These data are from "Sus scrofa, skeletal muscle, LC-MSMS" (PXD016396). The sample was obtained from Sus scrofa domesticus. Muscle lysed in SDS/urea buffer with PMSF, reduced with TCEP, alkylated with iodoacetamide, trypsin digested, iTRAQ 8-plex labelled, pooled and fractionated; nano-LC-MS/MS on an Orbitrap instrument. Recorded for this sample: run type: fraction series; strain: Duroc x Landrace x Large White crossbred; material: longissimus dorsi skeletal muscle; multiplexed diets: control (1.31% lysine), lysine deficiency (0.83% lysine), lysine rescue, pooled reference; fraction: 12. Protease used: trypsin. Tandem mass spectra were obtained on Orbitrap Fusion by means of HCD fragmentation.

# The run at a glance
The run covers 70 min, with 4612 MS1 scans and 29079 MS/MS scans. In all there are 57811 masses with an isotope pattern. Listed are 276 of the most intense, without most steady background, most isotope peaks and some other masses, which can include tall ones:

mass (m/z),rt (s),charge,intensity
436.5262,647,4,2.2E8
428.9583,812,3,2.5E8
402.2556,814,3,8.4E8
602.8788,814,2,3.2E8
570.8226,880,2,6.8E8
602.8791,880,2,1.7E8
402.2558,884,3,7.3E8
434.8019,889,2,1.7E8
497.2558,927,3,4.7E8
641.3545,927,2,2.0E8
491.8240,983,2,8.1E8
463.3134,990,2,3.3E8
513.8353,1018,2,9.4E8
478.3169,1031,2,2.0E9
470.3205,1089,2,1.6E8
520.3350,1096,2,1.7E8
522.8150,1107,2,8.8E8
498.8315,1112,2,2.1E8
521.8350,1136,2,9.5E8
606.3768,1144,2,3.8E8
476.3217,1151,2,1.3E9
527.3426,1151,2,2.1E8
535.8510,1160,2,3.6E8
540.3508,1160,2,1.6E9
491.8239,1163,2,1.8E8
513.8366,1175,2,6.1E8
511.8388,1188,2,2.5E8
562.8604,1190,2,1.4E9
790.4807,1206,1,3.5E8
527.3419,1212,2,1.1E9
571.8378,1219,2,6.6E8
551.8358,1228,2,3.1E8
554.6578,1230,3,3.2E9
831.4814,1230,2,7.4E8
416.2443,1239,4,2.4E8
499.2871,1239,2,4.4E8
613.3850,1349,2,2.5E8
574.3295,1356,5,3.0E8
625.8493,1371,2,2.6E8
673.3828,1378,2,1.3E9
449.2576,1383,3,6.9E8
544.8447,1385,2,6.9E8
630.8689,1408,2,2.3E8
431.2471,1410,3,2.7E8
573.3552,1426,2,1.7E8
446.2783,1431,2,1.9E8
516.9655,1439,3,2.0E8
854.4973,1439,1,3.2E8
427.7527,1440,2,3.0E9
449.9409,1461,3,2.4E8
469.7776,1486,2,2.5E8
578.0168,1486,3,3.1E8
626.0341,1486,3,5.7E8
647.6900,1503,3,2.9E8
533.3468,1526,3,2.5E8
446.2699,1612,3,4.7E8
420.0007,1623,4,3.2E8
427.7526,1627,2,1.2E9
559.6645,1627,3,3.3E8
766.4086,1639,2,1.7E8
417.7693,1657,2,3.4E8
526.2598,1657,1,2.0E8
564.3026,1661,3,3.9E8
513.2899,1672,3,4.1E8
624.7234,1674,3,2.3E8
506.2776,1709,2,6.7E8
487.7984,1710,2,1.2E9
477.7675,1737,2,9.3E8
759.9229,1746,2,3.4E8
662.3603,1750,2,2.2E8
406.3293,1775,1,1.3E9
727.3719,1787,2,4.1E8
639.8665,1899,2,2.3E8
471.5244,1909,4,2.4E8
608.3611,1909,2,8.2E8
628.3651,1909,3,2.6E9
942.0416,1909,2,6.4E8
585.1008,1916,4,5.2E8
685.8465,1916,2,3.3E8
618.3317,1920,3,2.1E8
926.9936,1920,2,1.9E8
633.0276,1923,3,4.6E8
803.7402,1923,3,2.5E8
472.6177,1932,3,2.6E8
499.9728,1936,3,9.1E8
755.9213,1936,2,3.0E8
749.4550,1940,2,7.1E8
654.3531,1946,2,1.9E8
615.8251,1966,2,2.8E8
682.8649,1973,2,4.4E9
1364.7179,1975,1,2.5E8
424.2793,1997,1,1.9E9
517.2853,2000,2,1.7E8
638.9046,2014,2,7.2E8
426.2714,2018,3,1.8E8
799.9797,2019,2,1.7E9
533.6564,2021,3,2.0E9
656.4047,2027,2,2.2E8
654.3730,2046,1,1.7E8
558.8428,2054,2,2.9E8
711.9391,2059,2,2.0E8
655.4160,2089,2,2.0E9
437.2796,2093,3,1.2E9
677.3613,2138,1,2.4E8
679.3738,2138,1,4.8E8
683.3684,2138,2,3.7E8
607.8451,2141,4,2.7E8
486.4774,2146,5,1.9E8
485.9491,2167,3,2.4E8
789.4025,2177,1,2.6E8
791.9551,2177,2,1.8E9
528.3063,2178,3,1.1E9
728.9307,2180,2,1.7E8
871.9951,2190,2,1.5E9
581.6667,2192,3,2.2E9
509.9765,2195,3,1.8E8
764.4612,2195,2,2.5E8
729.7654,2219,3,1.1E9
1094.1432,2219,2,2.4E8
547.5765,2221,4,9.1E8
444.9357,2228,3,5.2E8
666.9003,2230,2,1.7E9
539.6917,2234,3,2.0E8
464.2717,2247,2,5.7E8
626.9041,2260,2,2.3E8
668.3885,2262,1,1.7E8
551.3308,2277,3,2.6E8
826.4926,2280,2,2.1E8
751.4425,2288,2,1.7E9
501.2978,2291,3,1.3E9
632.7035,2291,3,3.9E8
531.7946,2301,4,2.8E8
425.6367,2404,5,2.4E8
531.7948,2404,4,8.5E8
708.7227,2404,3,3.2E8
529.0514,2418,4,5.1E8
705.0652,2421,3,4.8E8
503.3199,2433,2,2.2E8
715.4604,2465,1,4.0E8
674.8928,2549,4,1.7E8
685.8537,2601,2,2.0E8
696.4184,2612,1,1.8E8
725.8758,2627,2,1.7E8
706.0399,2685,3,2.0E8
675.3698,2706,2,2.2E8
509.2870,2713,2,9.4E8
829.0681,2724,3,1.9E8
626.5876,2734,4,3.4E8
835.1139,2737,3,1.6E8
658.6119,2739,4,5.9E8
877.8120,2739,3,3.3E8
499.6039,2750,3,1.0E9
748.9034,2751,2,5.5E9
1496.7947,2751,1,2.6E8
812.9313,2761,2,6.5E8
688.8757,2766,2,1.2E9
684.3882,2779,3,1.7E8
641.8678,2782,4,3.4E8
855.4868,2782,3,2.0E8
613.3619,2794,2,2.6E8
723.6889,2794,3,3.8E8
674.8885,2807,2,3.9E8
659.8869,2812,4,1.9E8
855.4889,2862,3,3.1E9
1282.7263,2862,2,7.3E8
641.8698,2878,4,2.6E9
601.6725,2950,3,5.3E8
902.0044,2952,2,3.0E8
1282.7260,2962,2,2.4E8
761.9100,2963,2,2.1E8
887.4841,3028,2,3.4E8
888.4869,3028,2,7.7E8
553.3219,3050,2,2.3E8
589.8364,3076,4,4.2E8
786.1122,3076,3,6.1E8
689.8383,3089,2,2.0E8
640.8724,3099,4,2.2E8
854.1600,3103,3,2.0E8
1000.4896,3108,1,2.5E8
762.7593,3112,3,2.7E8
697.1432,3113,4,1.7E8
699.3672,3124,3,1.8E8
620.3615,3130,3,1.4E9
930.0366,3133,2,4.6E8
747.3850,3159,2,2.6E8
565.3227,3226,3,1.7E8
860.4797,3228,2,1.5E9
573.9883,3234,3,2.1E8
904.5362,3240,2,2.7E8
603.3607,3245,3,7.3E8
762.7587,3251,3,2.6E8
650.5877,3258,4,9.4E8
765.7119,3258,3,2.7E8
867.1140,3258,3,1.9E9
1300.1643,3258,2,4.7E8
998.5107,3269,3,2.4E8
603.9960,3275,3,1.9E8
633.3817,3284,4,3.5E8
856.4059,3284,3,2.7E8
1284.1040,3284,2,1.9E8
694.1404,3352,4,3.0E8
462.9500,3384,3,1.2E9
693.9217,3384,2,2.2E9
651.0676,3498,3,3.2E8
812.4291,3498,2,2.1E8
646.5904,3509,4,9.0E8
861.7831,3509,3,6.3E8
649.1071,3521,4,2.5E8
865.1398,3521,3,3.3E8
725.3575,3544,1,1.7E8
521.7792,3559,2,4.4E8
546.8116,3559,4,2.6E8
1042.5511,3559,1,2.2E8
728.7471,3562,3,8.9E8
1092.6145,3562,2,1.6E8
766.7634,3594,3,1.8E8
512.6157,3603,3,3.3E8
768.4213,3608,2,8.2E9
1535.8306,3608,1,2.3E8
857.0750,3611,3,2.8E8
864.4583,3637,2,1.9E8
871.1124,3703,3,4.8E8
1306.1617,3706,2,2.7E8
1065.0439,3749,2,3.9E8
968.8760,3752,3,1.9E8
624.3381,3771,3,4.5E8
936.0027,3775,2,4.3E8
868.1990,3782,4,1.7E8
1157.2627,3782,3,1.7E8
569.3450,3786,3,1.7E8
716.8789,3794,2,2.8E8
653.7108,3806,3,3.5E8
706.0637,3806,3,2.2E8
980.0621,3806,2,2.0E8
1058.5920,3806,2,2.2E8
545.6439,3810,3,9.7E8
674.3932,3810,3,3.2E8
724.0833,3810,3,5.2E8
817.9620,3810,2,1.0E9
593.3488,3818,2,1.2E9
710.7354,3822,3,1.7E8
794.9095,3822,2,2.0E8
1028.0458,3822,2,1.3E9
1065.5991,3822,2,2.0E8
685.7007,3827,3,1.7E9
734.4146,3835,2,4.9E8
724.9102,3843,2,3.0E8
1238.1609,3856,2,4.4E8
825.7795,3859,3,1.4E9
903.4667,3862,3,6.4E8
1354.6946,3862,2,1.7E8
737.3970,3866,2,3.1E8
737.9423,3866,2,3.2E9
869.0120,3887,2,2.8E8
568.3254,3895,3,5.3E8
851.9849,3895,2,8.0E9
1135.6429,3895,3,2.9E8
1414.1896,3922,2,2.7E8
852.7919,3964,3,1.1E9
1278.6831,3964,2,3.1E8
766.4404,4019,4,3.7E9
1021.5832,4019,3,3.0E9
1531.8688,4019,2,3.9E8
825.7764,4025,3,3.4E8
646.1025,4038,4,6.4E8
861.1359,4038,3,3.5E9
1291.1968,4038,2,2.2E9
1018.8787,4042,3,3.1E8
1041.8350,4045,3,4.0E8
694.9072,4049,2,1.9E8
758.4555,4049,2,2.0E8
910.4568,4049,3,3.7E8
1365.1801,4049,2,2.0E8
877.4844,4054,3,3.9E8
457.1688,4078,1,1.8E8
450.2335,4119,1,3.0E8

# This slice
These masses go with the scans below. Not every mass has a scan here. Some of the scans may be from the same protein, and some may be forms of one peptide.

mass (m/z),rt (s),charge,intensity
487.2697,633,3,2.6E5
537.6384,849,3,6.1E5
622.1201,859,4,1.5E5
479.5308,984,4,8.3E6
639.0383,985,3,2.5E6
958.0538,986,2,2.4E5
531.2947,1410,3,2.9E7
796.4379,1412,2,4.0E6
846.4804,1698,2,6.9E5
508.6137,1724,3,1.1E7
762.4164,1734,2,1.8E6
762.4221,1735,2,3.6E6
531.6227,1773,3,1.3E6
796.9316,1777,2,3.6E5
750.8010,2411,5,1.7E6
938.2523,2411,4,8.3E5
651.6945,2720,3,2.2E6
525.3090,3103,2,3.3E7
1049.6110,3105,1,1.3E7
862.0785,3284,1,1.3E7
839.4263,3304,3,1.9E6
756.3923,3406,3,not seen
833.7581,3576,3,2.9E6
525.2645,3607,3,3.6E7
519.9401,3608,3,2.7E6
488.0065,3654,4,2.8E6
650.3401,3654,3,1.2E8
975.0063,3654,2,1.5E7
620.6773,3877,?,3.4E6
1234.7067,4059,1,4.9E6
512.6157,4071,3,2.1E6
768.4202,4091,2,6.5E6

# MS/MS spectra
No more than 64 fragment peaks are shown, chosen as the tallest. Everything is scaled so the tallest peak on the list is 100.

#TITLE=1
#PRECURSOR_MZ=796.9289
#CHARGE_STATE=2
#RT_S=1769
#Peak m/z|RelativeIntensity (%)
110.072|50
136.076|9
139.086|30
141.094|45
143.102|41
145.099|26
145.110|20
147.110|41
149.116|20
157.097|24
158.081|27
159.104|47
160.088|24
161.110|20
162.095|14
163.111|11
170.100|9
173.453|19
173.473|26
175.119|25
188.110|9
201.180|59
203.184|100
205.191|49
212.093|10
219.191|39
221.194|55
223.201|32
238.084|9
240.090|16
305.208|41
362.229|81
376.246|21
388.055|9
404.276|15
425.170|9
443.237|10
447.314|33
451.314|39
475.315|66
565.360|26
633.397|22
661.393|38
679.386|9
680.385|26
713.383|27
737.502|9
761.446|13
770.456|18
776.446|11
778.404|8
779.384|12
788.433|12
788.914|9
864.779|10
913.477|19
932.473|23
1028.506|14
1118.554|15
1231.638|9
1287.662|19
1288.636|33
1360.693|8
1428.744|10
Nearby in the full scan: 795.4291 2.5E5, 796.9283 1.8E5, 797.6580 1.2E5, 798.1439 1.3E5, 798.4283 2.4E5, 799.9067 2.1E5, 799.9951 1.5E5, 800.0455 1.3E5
Best hit: (itraq8)-GIWHN(deam)DNK(itraq8) [high, 98%]
Assigned peaks: {"362.229": "b1", "475.315": "b2", "110.072": "imm H", "451.314": "y1", "661.393": "b3", "447.314": "a2", "680.385": "y3", "565.360": "y2", "932.473": "y5", "633.397": "a3", "913.477": "b5", "1118.554": "y6", "1028.506": "b6", "788.433": "prec-NH3^2", "1231.638": "y7"}

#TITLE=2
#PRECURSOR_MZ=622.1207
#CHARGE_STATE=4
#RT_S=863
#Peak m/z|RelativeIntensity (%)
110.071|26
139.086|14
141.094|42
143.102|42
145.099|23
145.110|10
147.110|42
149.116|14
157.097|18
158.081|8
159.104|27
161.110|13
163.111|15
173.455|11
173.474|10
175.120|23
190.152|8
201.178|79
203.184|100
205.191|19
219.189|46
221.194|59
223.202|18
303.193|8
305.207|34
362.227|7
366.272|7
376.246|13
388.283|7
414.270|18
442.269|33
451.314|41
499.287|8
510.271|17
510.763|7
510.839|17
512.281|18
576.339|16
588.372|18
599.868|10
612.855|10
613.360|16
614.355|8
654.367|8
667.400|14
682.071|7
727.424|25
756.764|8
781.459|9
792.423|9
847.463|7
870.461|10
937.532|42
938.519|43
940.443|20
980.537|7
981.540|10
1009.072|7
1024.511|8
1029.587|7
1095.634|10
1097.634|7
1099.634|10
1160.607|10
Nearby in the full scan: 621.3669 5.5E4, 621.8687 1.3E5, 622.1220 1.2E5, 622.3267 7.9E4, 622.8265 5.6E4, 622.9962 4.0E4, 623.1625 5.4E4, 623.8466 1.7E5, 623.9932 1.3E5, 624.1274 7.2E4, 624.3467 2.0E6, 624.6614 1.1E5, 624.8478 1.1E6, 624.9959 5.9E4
Best hit: (itraq8)-HGGYK(itraq8)PTDK(itraq8)HK(itraq8) selected as M+1 [high, 99%]
Assigned peaks: {"451.314": "y1", "442.269": "b1", "110.071": "imm H", "414.270": "a1", "588.372": "y2", "510.839": "y3^2", "576.339": "b5^2", "667.400": "y6^2", "499.287": "b2", "1009.072": "b10-NH3^2"}

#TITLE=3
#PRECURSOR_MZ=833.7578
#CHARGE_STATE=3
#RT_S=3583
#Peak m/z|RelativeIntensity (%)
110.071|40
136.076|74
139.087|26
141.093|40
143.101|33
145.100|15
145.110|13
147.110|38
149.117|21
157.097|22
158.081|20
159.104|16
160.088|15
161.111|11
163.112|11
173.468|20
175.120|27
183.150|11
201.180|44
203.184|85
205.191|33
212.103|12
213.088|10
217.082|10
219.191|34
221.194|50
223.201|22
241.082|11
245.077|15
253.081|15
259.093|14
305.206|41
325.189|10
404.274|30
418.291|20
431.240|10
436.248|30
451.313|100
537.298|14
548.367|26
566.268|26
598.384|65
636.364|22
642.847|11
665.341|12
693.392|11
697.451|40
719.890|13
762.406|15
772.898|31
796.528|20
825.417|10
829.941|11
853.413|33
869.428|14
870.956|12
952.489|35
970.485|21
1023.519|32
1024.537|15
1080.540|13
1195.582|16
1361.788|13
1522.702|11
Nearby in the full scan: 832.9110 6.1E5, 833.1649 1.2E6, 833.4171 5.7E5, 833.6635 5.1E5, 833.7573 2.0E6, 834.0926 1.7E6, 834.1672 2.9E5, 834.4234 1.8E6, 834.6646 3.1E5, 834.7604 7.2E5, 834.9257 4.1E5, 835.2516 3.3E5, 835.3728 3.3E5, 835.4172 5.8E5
Best hit: (itraq8)-MTVGC(cam)VAGDEESYVVFK(itraq8) [high, 99%]
Assigned peaks: {"451.313": "y1", "136.076": "imm Y", "598.384": "y2", "697.451": "y3", "952.489": "b6", "853.413": "b5", "1023.519": "b7", "436.248": "b1", "636.364": "b3", "796.528": "y4", "1195.582": "b9", "537.298": "b2", "1080.540": "b8", "693.392": "b4", "1522.702": "b12-H2O", "825.417": "a5"}

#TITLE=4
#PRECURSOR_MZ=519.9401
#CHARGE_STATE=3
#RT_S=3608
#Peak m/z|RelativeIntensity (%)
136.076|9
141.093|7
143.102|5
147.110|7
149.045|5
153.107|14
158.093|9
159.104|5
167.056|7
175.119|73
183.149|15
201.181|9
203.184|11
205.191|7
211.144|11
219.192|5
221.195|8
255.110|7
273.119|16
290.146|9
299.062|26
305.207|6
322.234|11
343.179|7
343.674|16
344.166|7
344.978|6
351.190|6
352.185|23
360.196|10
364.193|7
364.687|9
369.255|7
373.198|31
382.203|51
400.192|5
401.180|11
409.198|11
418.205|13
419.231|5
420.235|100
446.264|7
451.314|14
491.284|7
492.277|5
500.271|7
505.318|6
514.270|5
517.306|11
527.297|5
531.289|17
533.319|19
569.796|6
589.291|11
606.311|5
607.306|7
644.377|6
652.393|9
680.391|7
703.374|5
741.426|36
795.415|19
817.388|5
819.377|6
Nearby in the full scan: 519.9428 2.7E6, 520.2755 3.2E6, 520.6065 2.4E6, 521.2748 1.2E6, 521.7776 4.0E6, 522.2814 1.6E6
Best hit: (itraq8)-DLFDPIIQDR + a sodium ion in place of a proton (+21.982 Da) (site open) [fairly high, 90%]
Assigned peaks: {"420.235": "b1", "175.119": "y1", "741.426": "y6", "533.319": "b2", "531.289": "y4", "273.119": "y2-NH3", "183.149": "internal PI-CO", "418.205": "y3", "401.180": "y3-NH3", "211.144": "internal PI", "290.146": "y2", "158.093": "y1-NH3", "652.393": "a3", "680.391": "b3", "644.377": "y5", "569.796": "y9^2", "400.192": "y3-H2O", "817.388": "b4", "514.270": "prec-NH3^3"}

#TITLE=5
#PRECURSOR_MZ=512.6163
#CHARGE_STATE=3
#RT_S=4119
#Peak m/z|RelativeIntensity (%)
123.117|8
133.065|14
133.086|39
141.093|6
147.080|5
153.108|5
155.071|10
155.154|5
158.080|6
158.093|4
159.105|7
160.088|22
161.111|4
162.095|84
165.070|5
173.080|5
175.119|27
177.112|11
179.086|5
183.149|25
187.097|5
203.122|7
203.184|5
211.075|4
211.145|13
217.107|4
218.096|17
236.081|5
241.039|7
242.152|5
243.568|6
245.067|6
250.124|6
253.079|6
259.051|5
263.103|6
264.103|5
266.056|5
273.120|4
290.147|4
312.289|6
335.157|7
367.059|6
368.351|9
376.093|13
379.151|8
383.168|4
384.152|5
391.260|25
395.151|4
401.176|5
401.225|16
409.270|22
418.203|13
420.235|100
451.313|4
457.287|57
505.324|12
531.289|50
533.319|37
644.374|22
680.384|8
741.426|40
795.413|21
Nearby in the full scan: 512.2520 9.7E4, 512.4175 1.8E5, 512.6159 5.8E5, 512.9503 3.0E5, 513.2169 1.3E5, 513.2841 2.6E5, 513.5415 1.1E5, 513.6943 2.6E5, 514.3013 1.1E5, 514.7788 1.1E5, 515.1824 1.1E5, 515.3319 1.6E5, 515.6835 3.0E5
Against scan 4, this peptide measures about 21.97 Da lighter. The peaks in common include scan 4's b2, b3, y1, y2, y3, y4, y5 and y6. Moved by the same mass: that scan's b4 to 795.413.
Best hit: (itraq8)-DLFDPIIQDR [high, 99%]
Assigned peaks: {"420.235": "b1", "531.289": "y4", "741.426": "y6", "533.319": "b2", "175.119": "y1", "644.374": "y5", "795.413": "b4", "418.203": "y3", "505.324": "a2", "680.384": "b3", "401.176": "y3-NH3", "290.147": "y2", "273.120": "y2-NH3", "158.093": "y1-NH3"}

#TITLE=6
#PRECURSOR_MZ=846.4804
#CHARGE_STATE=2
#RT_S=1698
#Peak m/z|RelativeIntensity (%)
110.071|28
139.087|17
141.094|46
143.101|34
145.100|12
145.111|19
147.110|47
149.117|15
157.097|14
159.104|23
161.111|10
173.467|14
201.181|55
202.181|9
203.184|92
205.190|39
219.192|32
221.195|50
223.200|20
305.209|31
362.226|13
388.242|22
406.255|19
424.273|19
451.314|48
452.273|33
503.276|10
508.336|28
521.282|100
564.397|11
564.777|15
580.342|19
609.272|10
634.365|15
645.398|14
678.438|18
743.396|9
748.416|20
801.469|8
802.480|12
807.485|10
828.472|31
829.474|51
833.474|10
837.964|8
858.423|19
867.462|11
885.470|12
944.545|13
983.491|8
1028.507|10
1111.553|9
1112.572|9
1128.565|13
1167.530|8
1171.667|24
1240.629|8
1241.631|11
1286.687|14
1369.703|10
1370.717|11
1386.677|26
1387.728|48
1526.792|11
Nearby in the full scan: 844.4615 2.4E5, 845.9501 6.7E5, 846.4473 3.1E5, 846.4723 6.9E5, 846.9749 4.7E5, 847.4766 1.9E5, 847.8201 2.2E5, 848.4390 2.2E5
Best hit: (itraq8)-TDLNHENLK(itraq8) [high, 99%]
Assigned peaks: {"521.282": "b2", "451.314": "y1", "305.209": "cleaved tag", "110.071": "imm H", "1171.667": "y7", "406.255": "b1", "678.438": "y3", "634.365": "b3", "564.777": "b7^2", "1286.687": "y8", "944.545": "y5", "885.470": "b5", "564.397": "y2", "1241.631": "b8", "867.462": "b5-H2O", "807.485": "y4", "503.276": "b2-H2O", "837.964": "prec-NH3^2"}

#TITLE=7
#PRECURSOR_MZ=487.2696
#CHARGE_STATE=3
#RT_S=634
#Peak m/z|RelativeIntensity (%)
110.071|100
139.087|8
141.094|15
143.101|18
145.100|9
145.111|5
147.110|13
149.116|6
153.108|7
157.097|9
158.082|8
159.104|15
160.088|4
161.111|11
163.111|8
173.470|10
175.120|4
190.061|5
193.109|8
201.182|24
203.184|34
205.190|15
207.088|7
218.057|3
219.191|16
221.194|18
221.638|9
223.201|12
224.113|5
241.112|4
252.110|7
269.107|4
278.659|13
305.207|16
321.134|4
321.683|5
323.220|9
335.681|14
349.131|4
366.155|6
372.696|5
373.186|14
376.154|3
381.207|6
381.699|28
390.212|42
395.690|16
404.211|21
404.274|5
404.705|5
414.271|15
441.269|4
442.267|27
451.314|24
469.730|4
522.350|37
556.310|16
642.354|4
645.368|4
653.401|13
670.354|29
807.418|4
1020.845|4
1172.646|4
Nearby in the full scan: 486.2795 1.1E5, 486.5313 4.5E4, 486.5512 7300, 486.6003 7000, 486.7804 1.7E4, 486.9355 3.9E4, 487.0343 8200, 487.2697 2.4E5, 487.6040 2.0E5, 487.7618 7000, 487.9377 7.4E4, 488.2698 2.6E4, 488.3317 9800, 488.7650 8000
Best hit: (itraq8)-HNNHMAK(itraq8) [high, 98%]
Assigned peaks: {"110.071": "imm H", "522.350": "y2", "670.354": "b3", "442.267": "b1", "451.314": "y1", "404.211": "b4^2", "395.690": "b4-NH3^2", "556.310": "b2", "414.271": "a1", "335.681": "b3^2", "653.401": "y3", "278.659": "b2^2", "221.638": "b1^2", "642.354": "a3", "807.418": "b4", "469.730": "b5^2"}

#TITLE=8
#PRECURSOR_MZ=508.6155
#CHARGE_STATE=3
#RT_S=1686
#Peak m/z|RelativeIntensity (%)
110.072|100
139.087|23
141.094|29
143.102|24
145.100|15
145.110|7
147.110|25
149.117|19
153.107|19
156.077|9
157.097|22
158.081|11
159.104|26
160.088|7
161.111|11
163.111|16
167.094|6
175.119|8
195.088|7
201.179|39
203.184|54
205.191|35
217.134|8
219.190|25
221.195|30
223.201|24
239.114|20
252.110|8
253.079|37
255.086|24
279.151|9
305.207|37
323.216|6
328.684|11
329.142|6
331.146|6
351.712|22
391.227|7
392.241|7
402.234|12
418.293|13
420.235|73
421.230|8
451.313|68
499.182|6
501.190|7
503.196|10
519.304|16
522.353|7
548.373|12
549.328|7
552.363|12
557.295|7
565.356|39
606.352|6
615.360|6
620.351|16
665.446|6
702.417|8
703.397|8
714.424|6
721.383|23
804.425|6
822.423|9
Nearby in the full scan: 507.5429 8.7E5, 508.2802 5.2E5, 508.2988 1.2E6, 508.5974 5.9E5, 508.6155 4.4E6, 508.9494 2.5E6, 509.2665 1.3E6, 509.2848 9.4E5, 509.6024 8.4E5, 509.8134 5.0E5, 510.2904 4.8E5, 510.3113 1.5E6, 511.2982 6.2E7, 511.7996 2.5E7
Best hit: (itraq8)-PFGN(deam)THNK(itraq8) [high, 99%]
Assigned peaks: {"110.072": "imm H", "451.313": "y1", "565.356": "y2", "305.207": "cleaved tag", "721.383": "b4", "351.712": "y3^2", "402.234": "y4^2", "822.423": "b5", "702.417": "y3", "549.328": "b2", "606.352": "b3"}

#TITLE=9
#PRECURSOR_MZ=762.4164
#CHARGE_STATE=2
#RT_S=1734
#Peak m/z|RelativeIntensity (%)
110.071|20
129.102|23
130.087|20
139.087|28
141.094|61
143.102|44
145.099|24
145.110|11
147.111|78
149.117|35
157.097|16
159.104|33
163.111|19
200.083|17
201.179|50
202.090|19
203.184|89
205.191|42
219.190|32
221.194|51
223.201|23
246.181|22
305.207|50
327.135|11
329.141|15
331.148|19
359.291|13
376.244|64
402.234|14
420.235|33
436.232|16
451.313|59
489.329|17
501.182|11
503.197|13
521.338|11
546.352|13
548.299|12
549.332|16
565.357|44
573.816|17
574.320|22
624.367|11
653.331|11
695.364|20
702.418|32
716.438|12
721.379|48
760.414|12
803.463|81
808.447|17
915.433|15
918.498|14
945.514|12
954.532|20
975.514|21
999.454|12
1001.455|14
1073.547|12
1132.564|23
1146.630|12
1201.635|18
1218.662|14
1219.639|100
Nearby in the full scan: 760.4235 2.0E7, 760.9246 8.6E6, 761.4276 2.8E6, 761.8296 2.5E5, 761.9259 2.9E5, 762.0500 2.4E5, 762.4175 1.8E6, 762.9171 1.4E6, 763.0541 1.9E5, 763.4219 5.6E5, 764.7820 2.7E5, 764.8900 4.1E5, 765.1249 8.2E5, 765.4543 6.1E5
The same neutral mass as scan 8, at another charge. Recurring here: scan 8's b2, b4, y1, y2, y3 and y4^2.
Best hit: (itraq8)-PFGN(deam)THNK(itraq8) [high, 99%]
Assigned peaks: {"803.463": "y4", "451.313": "y1", "721.379": "b4", "565.357": "y2", "702.418": "y3", "975.514": "y6", "110.071": "imm H", "549.332": "b2", "402.234": "y4^2", "918.498": "y5", "521.338": "a2"}

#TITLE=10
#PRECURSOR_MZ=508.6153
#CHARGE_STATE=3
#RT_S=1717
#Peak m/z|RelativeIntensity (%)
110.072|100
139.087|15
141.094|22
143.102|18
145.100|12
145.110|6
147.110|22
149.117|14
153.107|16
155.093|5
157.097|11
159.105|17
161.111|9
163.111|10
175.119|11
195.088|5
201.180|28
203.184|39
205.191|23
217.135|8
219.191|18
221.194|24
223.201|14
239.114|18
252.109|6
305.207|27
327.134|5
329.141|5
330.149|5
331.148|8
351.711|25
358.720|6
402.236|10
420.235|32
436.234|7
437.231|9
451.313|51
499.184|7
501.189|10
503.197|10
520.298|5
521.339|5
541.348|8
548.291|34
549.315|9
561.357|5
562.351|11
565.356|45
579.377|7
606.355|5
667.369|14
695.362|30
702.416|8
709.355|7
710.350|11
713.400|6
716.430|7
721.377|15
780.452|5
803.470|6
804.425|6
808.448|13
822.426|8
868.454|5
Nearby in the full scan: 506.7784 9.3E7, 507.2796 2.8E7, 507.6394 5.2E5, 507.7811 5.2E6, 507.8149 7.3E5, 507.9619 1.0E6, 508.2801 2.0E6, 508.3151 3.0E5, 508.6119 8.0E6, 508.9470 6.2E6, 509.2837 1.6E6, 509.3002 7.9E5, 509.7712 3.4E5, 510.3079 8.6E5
The same precursor as scan 8. Recurring here: scan 8's b3, b4, b5, y1, y2, y3, y3^2 and y4^2.
Best hit: (itraq8)-PFGN(deam)THNK(itraq8) [high, 98%]
Assigned peaks: {"110.072": "imm H", "451.313": "y1", "565.356": "y2", "351.711": "y3^2", "721.377": "b4", "402.236": "y4^2", "822.426": "b5", "702.416": "y3", "804.425": "b5-H2O", "803.470": "y4", "606.355": "b3", "521.339": "a2"}

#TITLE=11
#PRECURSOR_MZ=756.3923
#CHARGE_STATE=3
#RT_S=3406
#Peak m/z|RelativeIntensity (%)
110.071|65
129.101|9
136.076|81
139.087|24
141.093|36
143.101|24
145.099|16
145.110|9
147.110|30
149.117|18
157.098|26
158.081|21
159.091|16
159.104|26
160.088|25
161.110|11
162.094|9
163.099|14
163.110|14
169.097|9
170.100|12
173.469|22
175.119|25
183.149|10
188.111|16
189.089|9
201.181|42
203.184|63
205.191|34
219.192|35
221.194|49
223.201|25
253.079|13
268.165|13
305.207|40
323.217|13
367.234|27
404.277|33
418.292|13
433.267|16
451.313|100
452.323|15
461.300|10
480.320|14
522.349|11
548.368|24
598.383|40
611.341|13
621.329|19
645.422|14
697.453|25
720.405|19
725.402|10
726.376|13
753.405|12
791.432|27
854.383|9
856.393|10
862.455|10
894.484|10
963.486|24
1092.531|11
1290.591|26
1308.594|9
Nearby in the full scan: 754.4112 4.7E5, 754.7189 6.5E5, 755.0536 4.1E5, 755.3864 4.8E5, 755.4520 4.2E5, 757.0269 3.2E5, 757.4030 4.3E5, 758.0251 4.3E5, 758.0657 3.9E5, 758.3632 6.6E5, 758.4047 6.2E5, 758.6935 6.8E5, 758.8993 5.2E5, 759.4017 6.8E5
Against scan 3, this peptide measures about 232.10 Da lighter. Recurring here: that scan's y1, y2 and y3. Moved by the same mass: that scan's b3 to 404.277 (b1 here), b4 to 461.300 (b2 here), b5 to 621.329 (b3 here), b6 to 720.405 (b4 here), b7 to 791.432 (b5 here).
Best hit: (itraq8)-VGC(cam)VAGDEESYVVFK(itraq8) [high, 99%]
Assigned peaks: {"451.313": "y1", "136.076": "imm Y", "598.383": "y2", "404.277": "b1", "791.432": "b5", "1290.591": "b10-H2O", "697.453": "y3", "963.486": "b7", "621.329": "b3", "720.405": "b4", "1092.531": "b8", "461.300": "b2", "1308.594": "b10"}

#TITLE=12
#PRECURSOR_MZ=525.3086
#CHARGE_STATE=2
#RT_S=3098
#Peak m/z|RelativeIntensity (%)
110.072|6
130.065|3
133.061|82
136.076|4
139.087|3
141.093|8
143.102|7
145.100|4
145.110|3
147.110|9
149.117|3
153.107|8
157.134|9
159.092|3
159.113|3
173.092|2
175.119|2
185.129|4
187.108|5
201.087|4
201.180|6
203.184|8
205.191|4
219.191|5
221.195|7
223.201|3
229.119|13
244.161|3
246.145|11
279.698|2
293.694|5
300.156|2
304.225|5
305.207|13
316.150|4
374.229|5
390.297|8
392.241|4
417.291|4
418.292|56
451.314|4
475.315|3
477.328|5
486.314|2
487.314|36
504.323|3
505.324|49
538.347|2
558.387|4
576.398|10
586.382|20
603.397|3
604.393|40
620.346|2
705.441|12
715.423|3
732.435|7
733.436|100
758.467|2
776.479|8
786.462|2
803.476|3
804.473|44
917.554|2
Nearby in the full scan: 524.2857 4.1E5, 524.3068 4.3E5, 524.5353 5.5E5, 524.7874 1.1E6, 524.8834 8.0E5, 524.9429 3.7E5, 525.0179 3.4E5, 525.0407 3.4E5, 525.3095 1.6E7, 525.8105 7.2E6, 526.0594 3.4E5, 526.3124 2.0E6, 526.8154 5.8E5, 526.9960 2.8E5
Best hit: (itraq8)-LSVEALN [high, 98%]
Assigned peaks: {"733.436": "b4", "133.061": "y1", "418.292": "b1", "505.324": "b2", "804.473": "b5", "604.393": "b3", "487.314": "b2-H2O", "586.382": "b3-H2O", "229.119": "y2-NH3", "705.441": "a4", "246.145": "y2", "576.398": "a3", "157.134": "internal AL-CO", "776.479": "a5", "390.297": "a1", "477.328": "a2", "187.108": "internal SV", "185.129": "internal AL", "316.150": "internal SVE", "201.087": "internal EA", "159.113": "internal SV-CO", "715.423": "b4-H2O", "786.462": "b5-H2O", "173.092": "internal EA-CO", "917.554": "b6", "300.156": "y3-NH3"}

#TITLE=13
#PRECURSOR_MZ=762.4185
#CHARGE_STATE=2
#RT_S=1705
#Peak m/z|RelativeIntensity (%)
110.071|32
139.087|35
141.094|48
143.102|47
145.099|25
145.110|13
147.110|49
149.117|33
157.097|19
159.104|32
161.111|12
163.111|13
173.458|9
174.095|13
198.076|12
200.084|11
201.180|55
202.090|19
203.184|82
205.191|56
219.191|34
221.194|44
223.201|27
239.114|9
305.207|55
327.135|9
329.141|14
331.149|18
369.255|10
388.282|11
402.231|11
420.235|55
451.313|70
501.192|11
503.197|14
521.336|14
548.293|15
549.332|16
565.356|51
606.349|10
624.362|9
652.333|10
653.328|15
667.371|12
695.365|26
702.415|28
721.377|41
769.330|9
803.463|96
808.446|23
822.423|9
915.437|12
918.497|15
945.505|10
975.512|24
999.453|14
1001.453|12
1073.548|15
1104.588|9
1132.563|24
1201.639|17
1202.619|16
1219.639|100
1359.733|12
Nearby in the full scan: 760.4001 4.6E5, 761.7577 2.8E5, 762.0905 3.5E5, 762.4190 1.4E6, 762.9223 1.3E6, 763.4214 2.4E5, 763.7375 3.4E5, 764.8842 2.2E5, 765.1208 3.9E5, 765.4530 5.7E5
Same neutral mass as scan 10, at another charge and at about the same time. The peaks in common include that scan's b3, b4, b5, y1, y2, y3, y4 and y4^2.
Best hit: (itraq8)-PFGN(deam)THNK(itraq8) [high, 99%]
Assigned peaks: {"803.463": "y4", "451.313": "y1", "565.356": "y2", "721.377": "b4", "110.071": "imm H", "702.415": "y3", "975.512": "y6", "549.332": "b2", "918.497": "y5", "521.336": "a2", "402.231": "y4^2", "606.349": "b3", "822.423": "b5"}

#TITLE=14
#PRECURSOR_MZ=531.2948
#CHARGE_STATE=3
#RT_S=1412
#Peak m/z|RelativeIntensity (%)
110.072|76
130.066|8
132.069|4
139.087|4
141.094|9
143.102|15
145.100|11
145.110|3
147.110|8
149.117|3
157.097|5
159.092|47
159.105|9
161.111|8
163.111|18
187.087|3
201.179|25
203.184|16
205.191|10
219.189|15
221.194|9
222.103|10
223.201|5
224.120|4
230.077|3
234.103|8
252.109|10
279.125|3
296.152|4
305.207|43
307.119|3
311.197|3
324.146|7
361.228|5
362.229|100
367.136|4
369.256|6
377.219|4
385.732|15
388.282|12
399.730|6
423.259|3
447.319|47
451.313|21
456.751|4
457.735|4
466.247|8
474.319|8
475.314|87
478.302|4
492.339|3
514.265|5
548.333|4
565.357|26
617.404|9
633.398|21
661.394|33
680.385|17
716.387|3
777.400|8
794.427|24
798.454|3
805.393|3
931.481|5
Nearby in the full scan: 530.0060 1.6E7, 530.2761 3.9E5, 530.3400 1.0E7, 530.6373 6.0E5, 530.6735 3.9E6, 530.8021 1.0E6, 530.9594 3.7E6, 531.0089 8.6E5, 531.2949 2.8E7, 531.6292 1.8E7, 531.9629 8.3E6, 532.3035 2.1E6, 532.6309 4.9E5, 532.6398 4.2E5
Relative to scan 1, this peptide measures about 0.98 Da lighter. Shared peaks include that scan's b1, b2, b3, y1, y2 and y3. Shifted by that mass: that scan's y5 to 931.481.
Best hit: (itraq8)-GIWHNDNK(itraq8) [high, 99%]
Assigned peaks: {"362.229": "b1", "475.314": "b2", "110.072": "imm H", "447.319": "a2", "159.092": "imm W", "661.394": "b3", "565.357": "y2", "794.427": "y4", "633.398": "a3", "451.313": "y1", "680.385": "y3", "252.109": "internal HN", "777.400": "y4-NH3", "466.247": "y5^2", "324.146": "internal WH", "399.730": "b4^2", "931.481": "y5", "514.265": "b6^2", "456.751": "b5^2", "367.136": "internal HND", "548.333": "y2-NH3", "457.735": "y5-NH3^2", "296.152": "internal WH-CO", "230.077": "internal ND", "798.454": "b4"}

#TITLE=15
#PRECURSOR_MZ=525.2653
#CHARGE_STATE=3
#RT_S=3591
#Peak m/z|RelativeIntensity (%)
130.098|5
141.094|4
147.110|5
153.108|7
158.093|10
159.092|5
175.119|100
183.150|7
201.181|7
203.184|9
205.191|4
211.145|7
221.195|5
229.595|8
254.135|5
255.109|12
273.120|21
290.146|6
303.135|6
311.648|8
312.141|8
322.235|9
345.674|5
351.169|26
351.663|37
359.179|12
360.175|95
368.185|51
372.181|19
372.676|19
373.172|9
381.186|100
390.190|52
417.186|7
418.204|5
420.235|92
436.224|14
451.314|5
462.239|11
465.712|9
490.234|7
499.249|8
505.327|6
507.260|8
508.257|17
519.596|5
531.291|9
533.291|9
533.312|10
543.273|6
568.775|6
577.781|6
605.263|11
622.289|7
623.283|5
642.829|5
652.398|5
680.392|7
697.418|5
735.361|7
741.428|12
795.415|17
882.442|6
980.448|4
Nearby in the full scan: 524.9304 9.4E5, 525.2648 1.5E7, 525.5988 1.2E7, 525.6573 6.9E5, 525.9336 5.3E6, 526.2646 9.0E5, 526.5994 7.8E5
Against scan 5, this peptide measures about 37.95 Da heavier. The peaks in common include that scan's b3, y1, y2, y3, y4 and y6.
Best hit: (itraq8)-DLFDPIIQDR with a calcium ion in place of two protons (+37.947 Da) (unlocalised) [fairly high, 90%]
Assigned peaks: {"175.119": "y1", "273.120": "y2-NH3", "741.428": "y6", "158.093": "y1-NH3", "531.291": "y4", "680.392": "b3", "290.146": "y2", "568.775": "y9-H2O^2", "577.781": "y9^2", "505.327": "a2", "418.204": "y3", "652.398": "a3", "519.596": "prec-NH3^3"}

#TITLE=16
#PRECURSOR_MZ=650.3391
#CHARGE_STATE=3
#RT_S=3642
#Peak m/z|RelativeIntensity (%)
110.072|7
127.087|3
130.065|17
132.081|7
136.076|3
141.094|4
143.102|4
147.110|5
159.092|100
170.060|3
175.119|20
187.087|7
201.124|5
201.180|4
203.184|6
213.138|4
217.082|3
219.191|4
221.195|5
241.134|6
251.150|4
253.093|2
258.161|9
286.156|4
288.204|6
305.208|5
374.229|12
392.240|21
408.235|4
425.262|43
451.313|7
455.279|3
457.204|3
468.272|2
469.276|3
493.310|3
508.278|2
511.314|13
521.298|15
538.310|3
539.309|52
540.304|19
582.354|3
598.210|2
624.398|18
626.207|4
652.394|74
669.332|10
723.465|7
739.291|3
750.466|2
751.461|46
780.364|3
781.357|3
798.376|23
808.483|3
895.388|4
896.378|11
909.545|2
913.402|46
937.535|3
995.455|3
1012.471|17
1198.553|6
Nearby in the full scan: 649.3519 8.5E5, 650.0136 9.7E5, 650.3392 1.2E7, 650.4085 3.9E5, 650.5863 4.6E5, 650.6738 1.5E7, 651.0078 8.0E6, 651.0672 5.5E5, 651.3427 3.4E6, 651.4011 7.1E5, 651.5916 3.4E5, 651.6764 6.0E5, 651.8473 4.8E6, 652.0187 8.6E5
Best hit: (itraq8)-SFLVWVN(deam)EEDHLR [high, 99%]
Assigned peaks: {"159.092": "imm W", "652.394": "b3", "539.309": "b2", "751.461": "b4", "913.402": "y7", "425.262": "y3", "798.376": "y6", "392.240": "b1", "175.119": "y1", "624.398": "a3", "1012.471": "y8", "521.298": "b2-H2O", "511.314": "a2", "896.378": "y7-NH3", "669.332": "y5", "258.161": "internal VW-CO", "110.072": "imm H", "1198.553": "y9", "288.204": "y2", "408.235": "y3-NH3", "251.150": "internal HL", "286.156": "internal VW", "895.388": "y7-H2O", "213.138": "y3^2", "781.357": "y6-NH3", "937.535": "b5", "780.364": "y6-H2O", "995.455": "y8-NH3", "457.204": "y7^2", "253.093": "internal DH", "909.545": "a5"}

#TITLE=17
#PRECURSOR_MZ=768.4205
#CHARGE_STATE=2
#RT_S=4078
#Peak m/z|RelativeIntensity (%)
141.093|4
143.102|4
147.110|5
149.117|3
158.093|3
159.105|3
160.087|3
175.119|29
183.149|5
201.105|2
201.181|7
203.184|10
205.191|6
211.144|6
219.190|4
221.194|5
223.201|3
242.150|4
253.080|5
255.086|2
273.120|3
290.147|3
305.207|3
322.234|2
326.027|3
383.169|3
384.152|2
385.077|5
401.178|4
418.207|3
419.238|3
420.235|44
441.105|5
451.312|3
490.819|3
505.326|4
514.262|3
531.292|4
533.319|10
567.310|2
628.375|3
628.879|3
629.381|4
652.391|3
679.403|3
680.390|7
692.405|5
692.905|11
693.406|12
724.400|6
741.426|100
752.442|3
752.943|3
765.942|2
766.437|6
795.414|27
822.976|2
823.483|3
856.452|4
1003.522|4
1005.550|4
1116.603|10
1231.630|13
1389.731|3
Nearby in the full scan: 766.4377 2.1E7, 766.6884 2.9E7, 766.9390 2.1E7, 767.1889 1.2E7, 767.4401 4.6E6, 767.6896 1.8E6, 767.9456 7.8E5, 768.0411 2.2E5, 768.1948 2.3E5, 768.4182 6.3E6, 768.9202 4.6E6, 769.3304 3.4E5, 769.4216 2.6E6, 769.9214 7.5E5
Same neutral mass as scan 5, at another charge. The peaks in common include scan 5's b2, b3, b4, y1, y2, y3, y4 and y6.
Best hit: (itraq8)-DLFDPIIQDR [high, 99%]
Assigned peaks: {"741.426": "y6", "420.235": "b1", "175.119": "y1", "795.414": "b4", "1116.603": "y9", "533.319": "b2", "680.390": "b3", "211.144": "internal PI", "724.400": "y6-NH3", "183.149": "internal PI-CO", "1005.550": "b6", "401.178": "y3-NH3", "1003.522": "y8", "505.326": "a2", "856.452": "y7", "531.292": "y4", "242.150": "internal IQ", "652.391": "a3", "158.093": "y1-NH3", "514.262": "y4-NH3", "418.207": "y3", "273.120": "y2-NH3", "290.147": "y2", "567.310": "internal PIIQD"}

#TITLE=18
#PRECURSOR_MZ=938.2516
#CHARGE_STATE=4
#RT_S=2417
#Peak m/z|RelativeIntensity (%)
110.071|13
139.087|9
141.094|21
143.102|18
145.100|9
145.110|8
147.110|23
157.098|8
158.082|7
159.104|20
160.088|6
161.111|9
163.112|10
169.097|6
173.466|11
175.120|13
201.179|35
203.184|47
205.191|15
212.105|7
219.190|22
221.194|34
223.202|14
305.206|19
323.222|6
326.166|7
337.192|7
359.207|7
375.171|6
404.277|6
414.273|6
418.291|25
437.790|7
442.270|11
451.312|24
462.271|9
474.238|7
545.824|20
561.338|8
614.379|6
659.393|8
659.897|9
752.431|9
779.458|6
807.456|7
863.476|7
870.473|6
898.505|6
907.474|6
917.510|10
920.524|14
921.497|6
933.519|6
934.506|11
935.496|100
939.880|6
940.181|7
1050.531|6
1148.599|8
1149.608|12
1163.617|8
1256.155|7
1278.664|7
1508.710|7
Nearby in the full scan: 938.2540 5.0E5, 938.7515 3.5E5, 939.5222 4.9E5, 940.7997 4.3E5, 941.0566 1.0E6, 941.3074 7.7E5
Best hit: (itraq8)-HK(itraq8)TDLNHENLK(itraq8)GGDDLDPNYVLSSR [fairly high, 90%]
Assigned peaks: {"935.496": "y8", "545.824": "b4^2", "110.071": "imm H", "175.120": "y1", "442.270": "b1", "462.271": "y4", "659.897": "b6^2 M+1", "1163.617": "y10", "659.393": "b6^2", "561.338": "y5", "1148.599": "y18^2", "437.790": "b2^2", "474.238": "internal PNYV", "414.273": "a1", "1050.531": "y9", "375.171": "internal PNY"}

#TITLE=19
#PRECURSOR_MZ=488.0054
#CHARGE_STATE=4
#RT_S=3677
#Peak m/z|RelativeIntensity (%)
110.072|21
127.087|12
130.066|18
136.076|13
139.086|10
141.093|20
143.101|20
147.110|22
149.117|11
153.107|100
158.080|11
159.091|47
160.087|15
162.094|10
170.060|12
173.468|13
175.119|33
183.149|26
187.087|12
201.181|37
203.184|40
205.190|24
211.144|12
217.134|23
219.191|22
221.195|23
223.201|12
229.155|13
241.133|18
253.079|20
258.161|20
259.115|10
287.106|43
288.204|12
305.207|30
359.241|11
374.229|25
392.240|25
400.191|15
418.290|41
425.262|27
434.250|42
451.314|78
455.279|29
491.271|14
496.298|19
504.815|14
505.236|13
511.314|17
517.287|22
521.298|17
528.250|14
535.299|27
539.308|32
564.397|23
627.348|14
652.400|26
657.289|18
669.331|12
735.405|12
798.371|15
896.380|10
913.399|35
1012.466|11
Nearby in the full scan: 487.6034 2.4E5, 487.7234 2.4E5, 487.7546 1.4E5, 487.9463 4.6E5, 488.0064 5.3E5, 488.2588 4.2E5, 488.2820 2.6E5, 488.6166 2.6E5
The same neutral mass as scan 16, in a different charge state. The peaks in common include scan 16's b3, y1, y2, y3, y5, y6, y7 and y8.
Best hit: (itraq8)-SFLVWVN(deam)EEDHLR [high, 99%]
Assigned peaks: {"159.091": "imm W", "913.399": "y7", "175.119": "y1", "539.308": "b2", "425.262": "y3", "652.400": "b3", "392.240": "b1", "110.072": "imm H", "521.298": "b2-H2O", "511.314": "a2", "400.191": "y9^3", "798.371": "y6", "669.331": "y5", "288.204": "y2", "1012.466": "y8", "896.380": "y7-NH3"}

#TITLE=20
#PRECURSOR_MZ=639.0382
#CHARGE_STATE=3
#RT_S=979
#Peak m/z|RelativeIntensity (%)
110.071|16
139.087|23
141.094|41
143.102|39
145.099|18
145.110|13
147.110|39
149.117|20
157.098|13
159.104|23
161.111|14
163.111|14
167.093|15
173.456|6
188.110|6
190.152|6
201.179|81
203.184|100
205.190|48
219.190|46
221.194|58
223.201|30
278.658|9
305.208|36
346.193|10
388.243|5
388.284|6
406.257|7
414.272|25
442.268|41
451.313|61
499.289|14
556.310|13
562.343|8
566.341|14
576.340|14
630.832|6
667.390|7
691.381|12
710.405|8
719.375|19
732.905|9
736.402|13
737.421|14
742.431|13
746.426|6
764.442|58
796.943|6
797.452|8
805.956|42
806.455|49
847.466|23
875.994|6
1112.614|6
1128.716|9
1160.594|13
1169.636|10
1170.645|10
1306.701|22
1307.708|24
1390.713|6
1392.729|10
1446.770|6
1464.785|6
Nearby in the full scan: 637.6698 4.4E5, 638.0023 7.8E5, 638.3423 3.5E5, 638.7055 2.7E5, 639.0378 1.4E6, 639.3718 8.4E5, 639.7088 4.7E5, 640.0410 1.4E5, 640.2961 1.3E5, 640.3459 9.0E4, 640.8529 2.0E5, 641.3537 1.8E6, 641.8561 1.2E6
Best hit: (itraq8)-HGGYK(itraq8)PTDK(itraq8) [high, 99%]
Assigned peaks: {"451.313": "y1", "764.442": "y4", "442.268": "b1", "305.208": "cleaved tag", "414.272": "a1", "719.375": "b4", "110.071": "imm H", "576.340": "b5^2", "737.421": "y8^2", "499.289": "b2", "566.341": "y2", "556.310": "b3", "691.381": "a4", "732.905": "b8^2", "278.658": "b3^2", "710.405": "internal GGYK(itraq8)", "667.390": "y3", "1464.785": "b8", "746.426": "y4-H2O", "1446.770": "b8-H2O"}

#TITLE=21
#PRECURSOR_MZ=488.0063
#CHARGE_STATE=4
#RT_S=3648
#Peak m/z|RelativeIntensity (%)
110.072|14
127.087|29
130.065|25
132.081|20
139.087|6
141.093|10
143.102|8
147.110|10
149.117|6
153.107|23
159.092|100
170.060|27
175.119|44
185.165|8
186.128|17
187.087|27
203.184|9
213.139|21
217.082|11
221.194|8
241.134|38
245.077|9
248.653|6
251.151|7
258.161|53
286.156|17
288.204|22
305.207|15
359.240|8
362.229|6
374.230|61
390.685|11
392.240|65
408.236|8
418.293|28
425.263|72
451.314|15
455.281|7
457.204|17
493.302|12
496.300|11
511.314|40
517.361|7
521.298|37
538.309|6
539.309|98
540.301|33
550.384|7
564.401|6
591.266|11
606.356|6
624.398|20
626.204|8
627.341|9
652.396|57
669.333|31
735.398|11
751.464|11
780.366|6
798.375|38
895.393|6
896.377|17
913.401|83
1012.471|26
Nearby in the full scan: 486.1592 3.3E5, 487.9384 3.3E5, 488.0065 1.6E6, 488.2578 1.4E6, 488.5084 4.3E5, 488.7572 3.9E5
The same neutral mass as scan 16, at another charge and at about the same time. Shared peaks include that scan's y1, y2, y3, y5, y6, y7, y7^2 and y8.
Best hit: (itraq8)-SFLVWVN(deam)EEDHLR [high, 99%]
Assigned peaks: {"159.092": "imm W", "539.309": "b2", "913.401": "y7", "425.263": "y3", "652.396": "b3", "258.161": "internal VW-CO", "175.119": "y1", "511.314": "a2", "798.375": "y6", "521.298": "b2-H2O", "669.333": "y5", "1012.471": "y8", "288.204": "y2", "624.398": "a3", "457.204": "y7^2", "896.377": "y7-NH3", "286.156": "internal VW", "110.072": "imm H", "751.464": "b4", "217.082": "internal N(deam)E-CO", "390.685": "y6-H2O^2", "591.266": "y9-NH3^2", "245.077": "internal N(deam)E", "408.236": "y3-NH3", "251.151": "internal HL", "895.393": "y7-H2O", "780.366": "y6-H2O"}

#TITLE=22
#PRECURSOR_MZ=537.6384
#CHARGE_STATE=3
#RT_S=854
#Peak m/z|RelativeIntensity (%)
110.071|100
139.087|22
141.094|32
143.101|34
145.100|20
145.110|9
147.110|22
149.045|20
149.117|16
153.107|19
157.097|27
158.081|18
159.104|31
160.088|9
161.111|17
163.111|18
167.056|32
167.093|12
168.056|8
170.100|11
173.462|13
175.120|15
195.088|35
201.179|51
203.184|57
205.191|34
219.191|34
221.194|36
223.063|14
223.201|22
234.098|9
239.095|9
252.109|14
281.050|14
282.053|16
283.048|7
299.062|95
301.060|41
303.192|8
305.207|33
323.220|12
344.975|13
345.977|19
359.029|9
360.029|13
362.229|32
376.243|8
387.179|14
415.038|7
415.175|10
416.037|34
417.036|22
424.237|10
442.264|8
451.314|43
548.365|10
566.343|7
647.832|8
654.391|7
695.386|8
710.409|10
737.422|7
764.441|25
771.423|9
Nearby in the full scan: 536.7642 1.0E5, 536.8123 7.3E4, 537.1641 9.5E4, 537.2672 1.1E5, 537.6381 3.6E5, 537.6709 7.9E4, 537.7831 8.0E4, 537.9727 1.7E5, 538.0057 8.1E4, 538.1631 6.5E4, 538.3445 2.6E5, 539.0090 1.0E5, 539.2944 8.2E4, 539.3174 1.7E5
Compared with scan 20, the neutral mass is about 304.20 Da lighter. Shared peaks include scan 20's y1, y2, y4 and y8^2. Shifted by that mass, divided by the ion's charge: scan 20's b2 to 195.088, b3 to 252.109, b4 to 415.175, b5^2 to 424.237.
Best hit: HGGYK(itraq8)PTDK(itraq8) [fairly high, 90%]
Assigned peaks: {"110.071": "imm H", "451.314": "y1", "195.088": "b2", "764.441": "y4", "252.109": "b3", "167.093": "a2", "415.175": "b4", "424.237": "b5^2", "234.098": "b3-H2O", "737.422": "y8^2", "566.343": "y2"}

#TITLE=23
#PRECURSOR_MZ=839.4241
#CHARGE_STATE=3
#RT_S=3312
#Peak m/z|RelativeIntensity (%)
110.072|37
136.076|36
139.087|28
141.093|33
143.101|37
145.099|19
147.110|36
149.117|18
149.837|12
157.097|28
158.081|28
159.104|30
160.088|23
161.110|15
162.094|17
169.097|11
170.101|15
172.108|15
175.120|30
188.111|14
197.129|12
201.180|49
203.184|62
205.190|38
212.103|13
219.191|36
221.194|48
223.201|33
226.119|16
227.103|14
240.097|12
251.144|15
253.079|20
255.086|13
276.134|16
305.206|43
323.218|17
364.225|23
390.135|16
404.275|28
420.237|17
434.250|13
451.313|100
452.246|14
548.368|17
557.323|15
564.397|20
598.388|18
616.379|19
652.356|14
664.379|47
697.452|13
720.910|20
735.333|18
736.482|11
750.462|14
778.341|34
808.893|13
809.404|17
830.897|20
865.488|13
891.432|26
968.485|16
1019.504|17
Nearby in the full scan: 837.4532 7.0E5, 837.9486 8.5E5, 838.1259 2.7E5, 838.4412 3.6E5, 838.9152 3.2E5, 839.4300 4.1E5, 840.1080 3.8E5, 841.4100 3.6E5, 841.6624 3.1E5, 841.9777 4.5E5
Best hit: (itraq8)-M(ox)TVGC(cam)VAGDEESYVVFK(itraq8) selected as M+1 [low, 55%]
Assigned peaks: {"451.313": "y1", "136.076": "imm Y", "598.388": "y2", "968.485": "b6", "452.246": "b1", "652.356": "b3", "697.452": "y3"}

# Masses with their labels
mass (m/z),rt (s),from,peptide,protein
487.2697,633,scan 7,(itraq8)-HNNHMAK(itraq8),CKM (or a close relative)
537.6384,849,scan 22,HGGYK(itraq8)PTDK(itraq8),CKM
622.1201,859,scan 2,(itraq8)-HGGYK(itraq8)PTDK(itraq8)HK(itraq8) selected as M+1,CKM
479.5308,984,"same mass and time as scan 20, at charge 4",(itraq8)-HGGYK(itraq8)PTDK(itraq8),CKM
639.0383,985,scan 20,(itraq8)-HGGYK(itraq8)PTDK(itraq8),CKM
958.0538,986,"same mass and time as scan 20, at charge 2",(itraq8)-HGGYK(itraq8)PTDK(itraq8),CKM
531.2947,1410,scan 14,(itraq8)-GIWHNDNK(itraq8),CKM (or a close relative)
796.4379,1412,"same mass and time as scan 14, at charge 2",(itraq8)-GIWHNDNK(itraq8),CKM (or a close relative)
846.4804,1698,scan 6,(itraq8)-TDLNHENLK(itraq8),CKM
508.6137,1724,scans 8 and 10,(itraq8)-PFGN(deam)THNK(itraq8),CKM
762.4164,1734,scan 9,(itraq8)-PFGN(deam)THNK(itraq8),CKM
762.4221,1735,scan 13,(itraq8)-PFGN(deam)THNK(itraq8),CKM
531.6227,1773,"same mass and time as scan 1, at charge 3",(itraq8)-GIWHN(deam)DNK(itraq8),CKM (or a close relative)
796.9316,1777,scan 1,(itraq8)-GIWHN(deam)DNK(itraq8),CKM (or a close relative)
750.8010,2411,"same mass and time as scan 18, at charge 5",(itraq8)-HK(itraq8)TDLNHENLK(itraq8)GGDDLDPNYVLSSR,CKM
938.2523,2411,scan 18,(itraq8)-HK(itraq8)TDLNHENLK(itraq8)GGDDLDPNYVLSSR,CKM
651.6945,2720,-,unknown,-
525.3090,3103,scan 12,(itraq8)-LSVEALN,CKM
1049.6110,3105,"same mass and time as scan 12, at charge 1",(itraq8)-LSVEALN,CKM
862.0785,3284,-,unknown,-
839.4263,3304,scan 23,(itraq8)-M(ox)TVGC(cam)VAGDEESYVVFK(itraq8) selected as M+1 (uncertain),"CKM, if the peptide is right"
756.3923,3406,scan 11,(itraq8)-VGC(cam)VAGDEESYVVFK(itraq8),CKM
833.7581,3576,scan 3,(itraq8)-MTVGC(cam)VAGDEESYVVFK(itraq8),CKM
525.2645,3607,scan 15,(itraq8)-DLFDPIIQDR + a calcium ion in place of two protons (+37.947 Da) (site open),CKM
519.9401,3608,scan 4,"(itraq8)-DLFDPIIQDR and a sodium ion in place of a proton (+21.982 Da), position not fixed by the fragments",CKM
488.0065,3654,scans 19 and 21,(itraq8)-SFLVWVN(deam)EEDHLR,CKM
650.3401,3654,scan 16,(itraq8)-SFLVWVN(deam)EEDHLR,CKM
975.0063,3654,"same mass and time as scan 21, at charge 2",(itraq8)-SFLVWVN(deam)EEDHLR,CKM
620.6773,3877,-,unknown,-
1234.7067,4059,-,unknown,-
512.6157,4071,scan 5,(itraq8)-DLFDPIIQDR,CKM
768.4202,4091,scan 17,(itraq8)-DLFDPIIQDR,CKM

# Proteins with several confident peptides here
- Scans 1, 2, 3, 4, 5, 6, 7, 8, 9, 10, 11, 12, 13, 14, 15, 16, 17, 18, 19, 20, 21 and 22: 12 peptides of Creatine kinase M-type (CKM, Q5XLD3). These scans cover residues 2-9, 26-32, 70-130, 157-163 and 216-236 of its 381 residues. 2 of the peptides could also come from a close relative. Scan 23 may belong here too.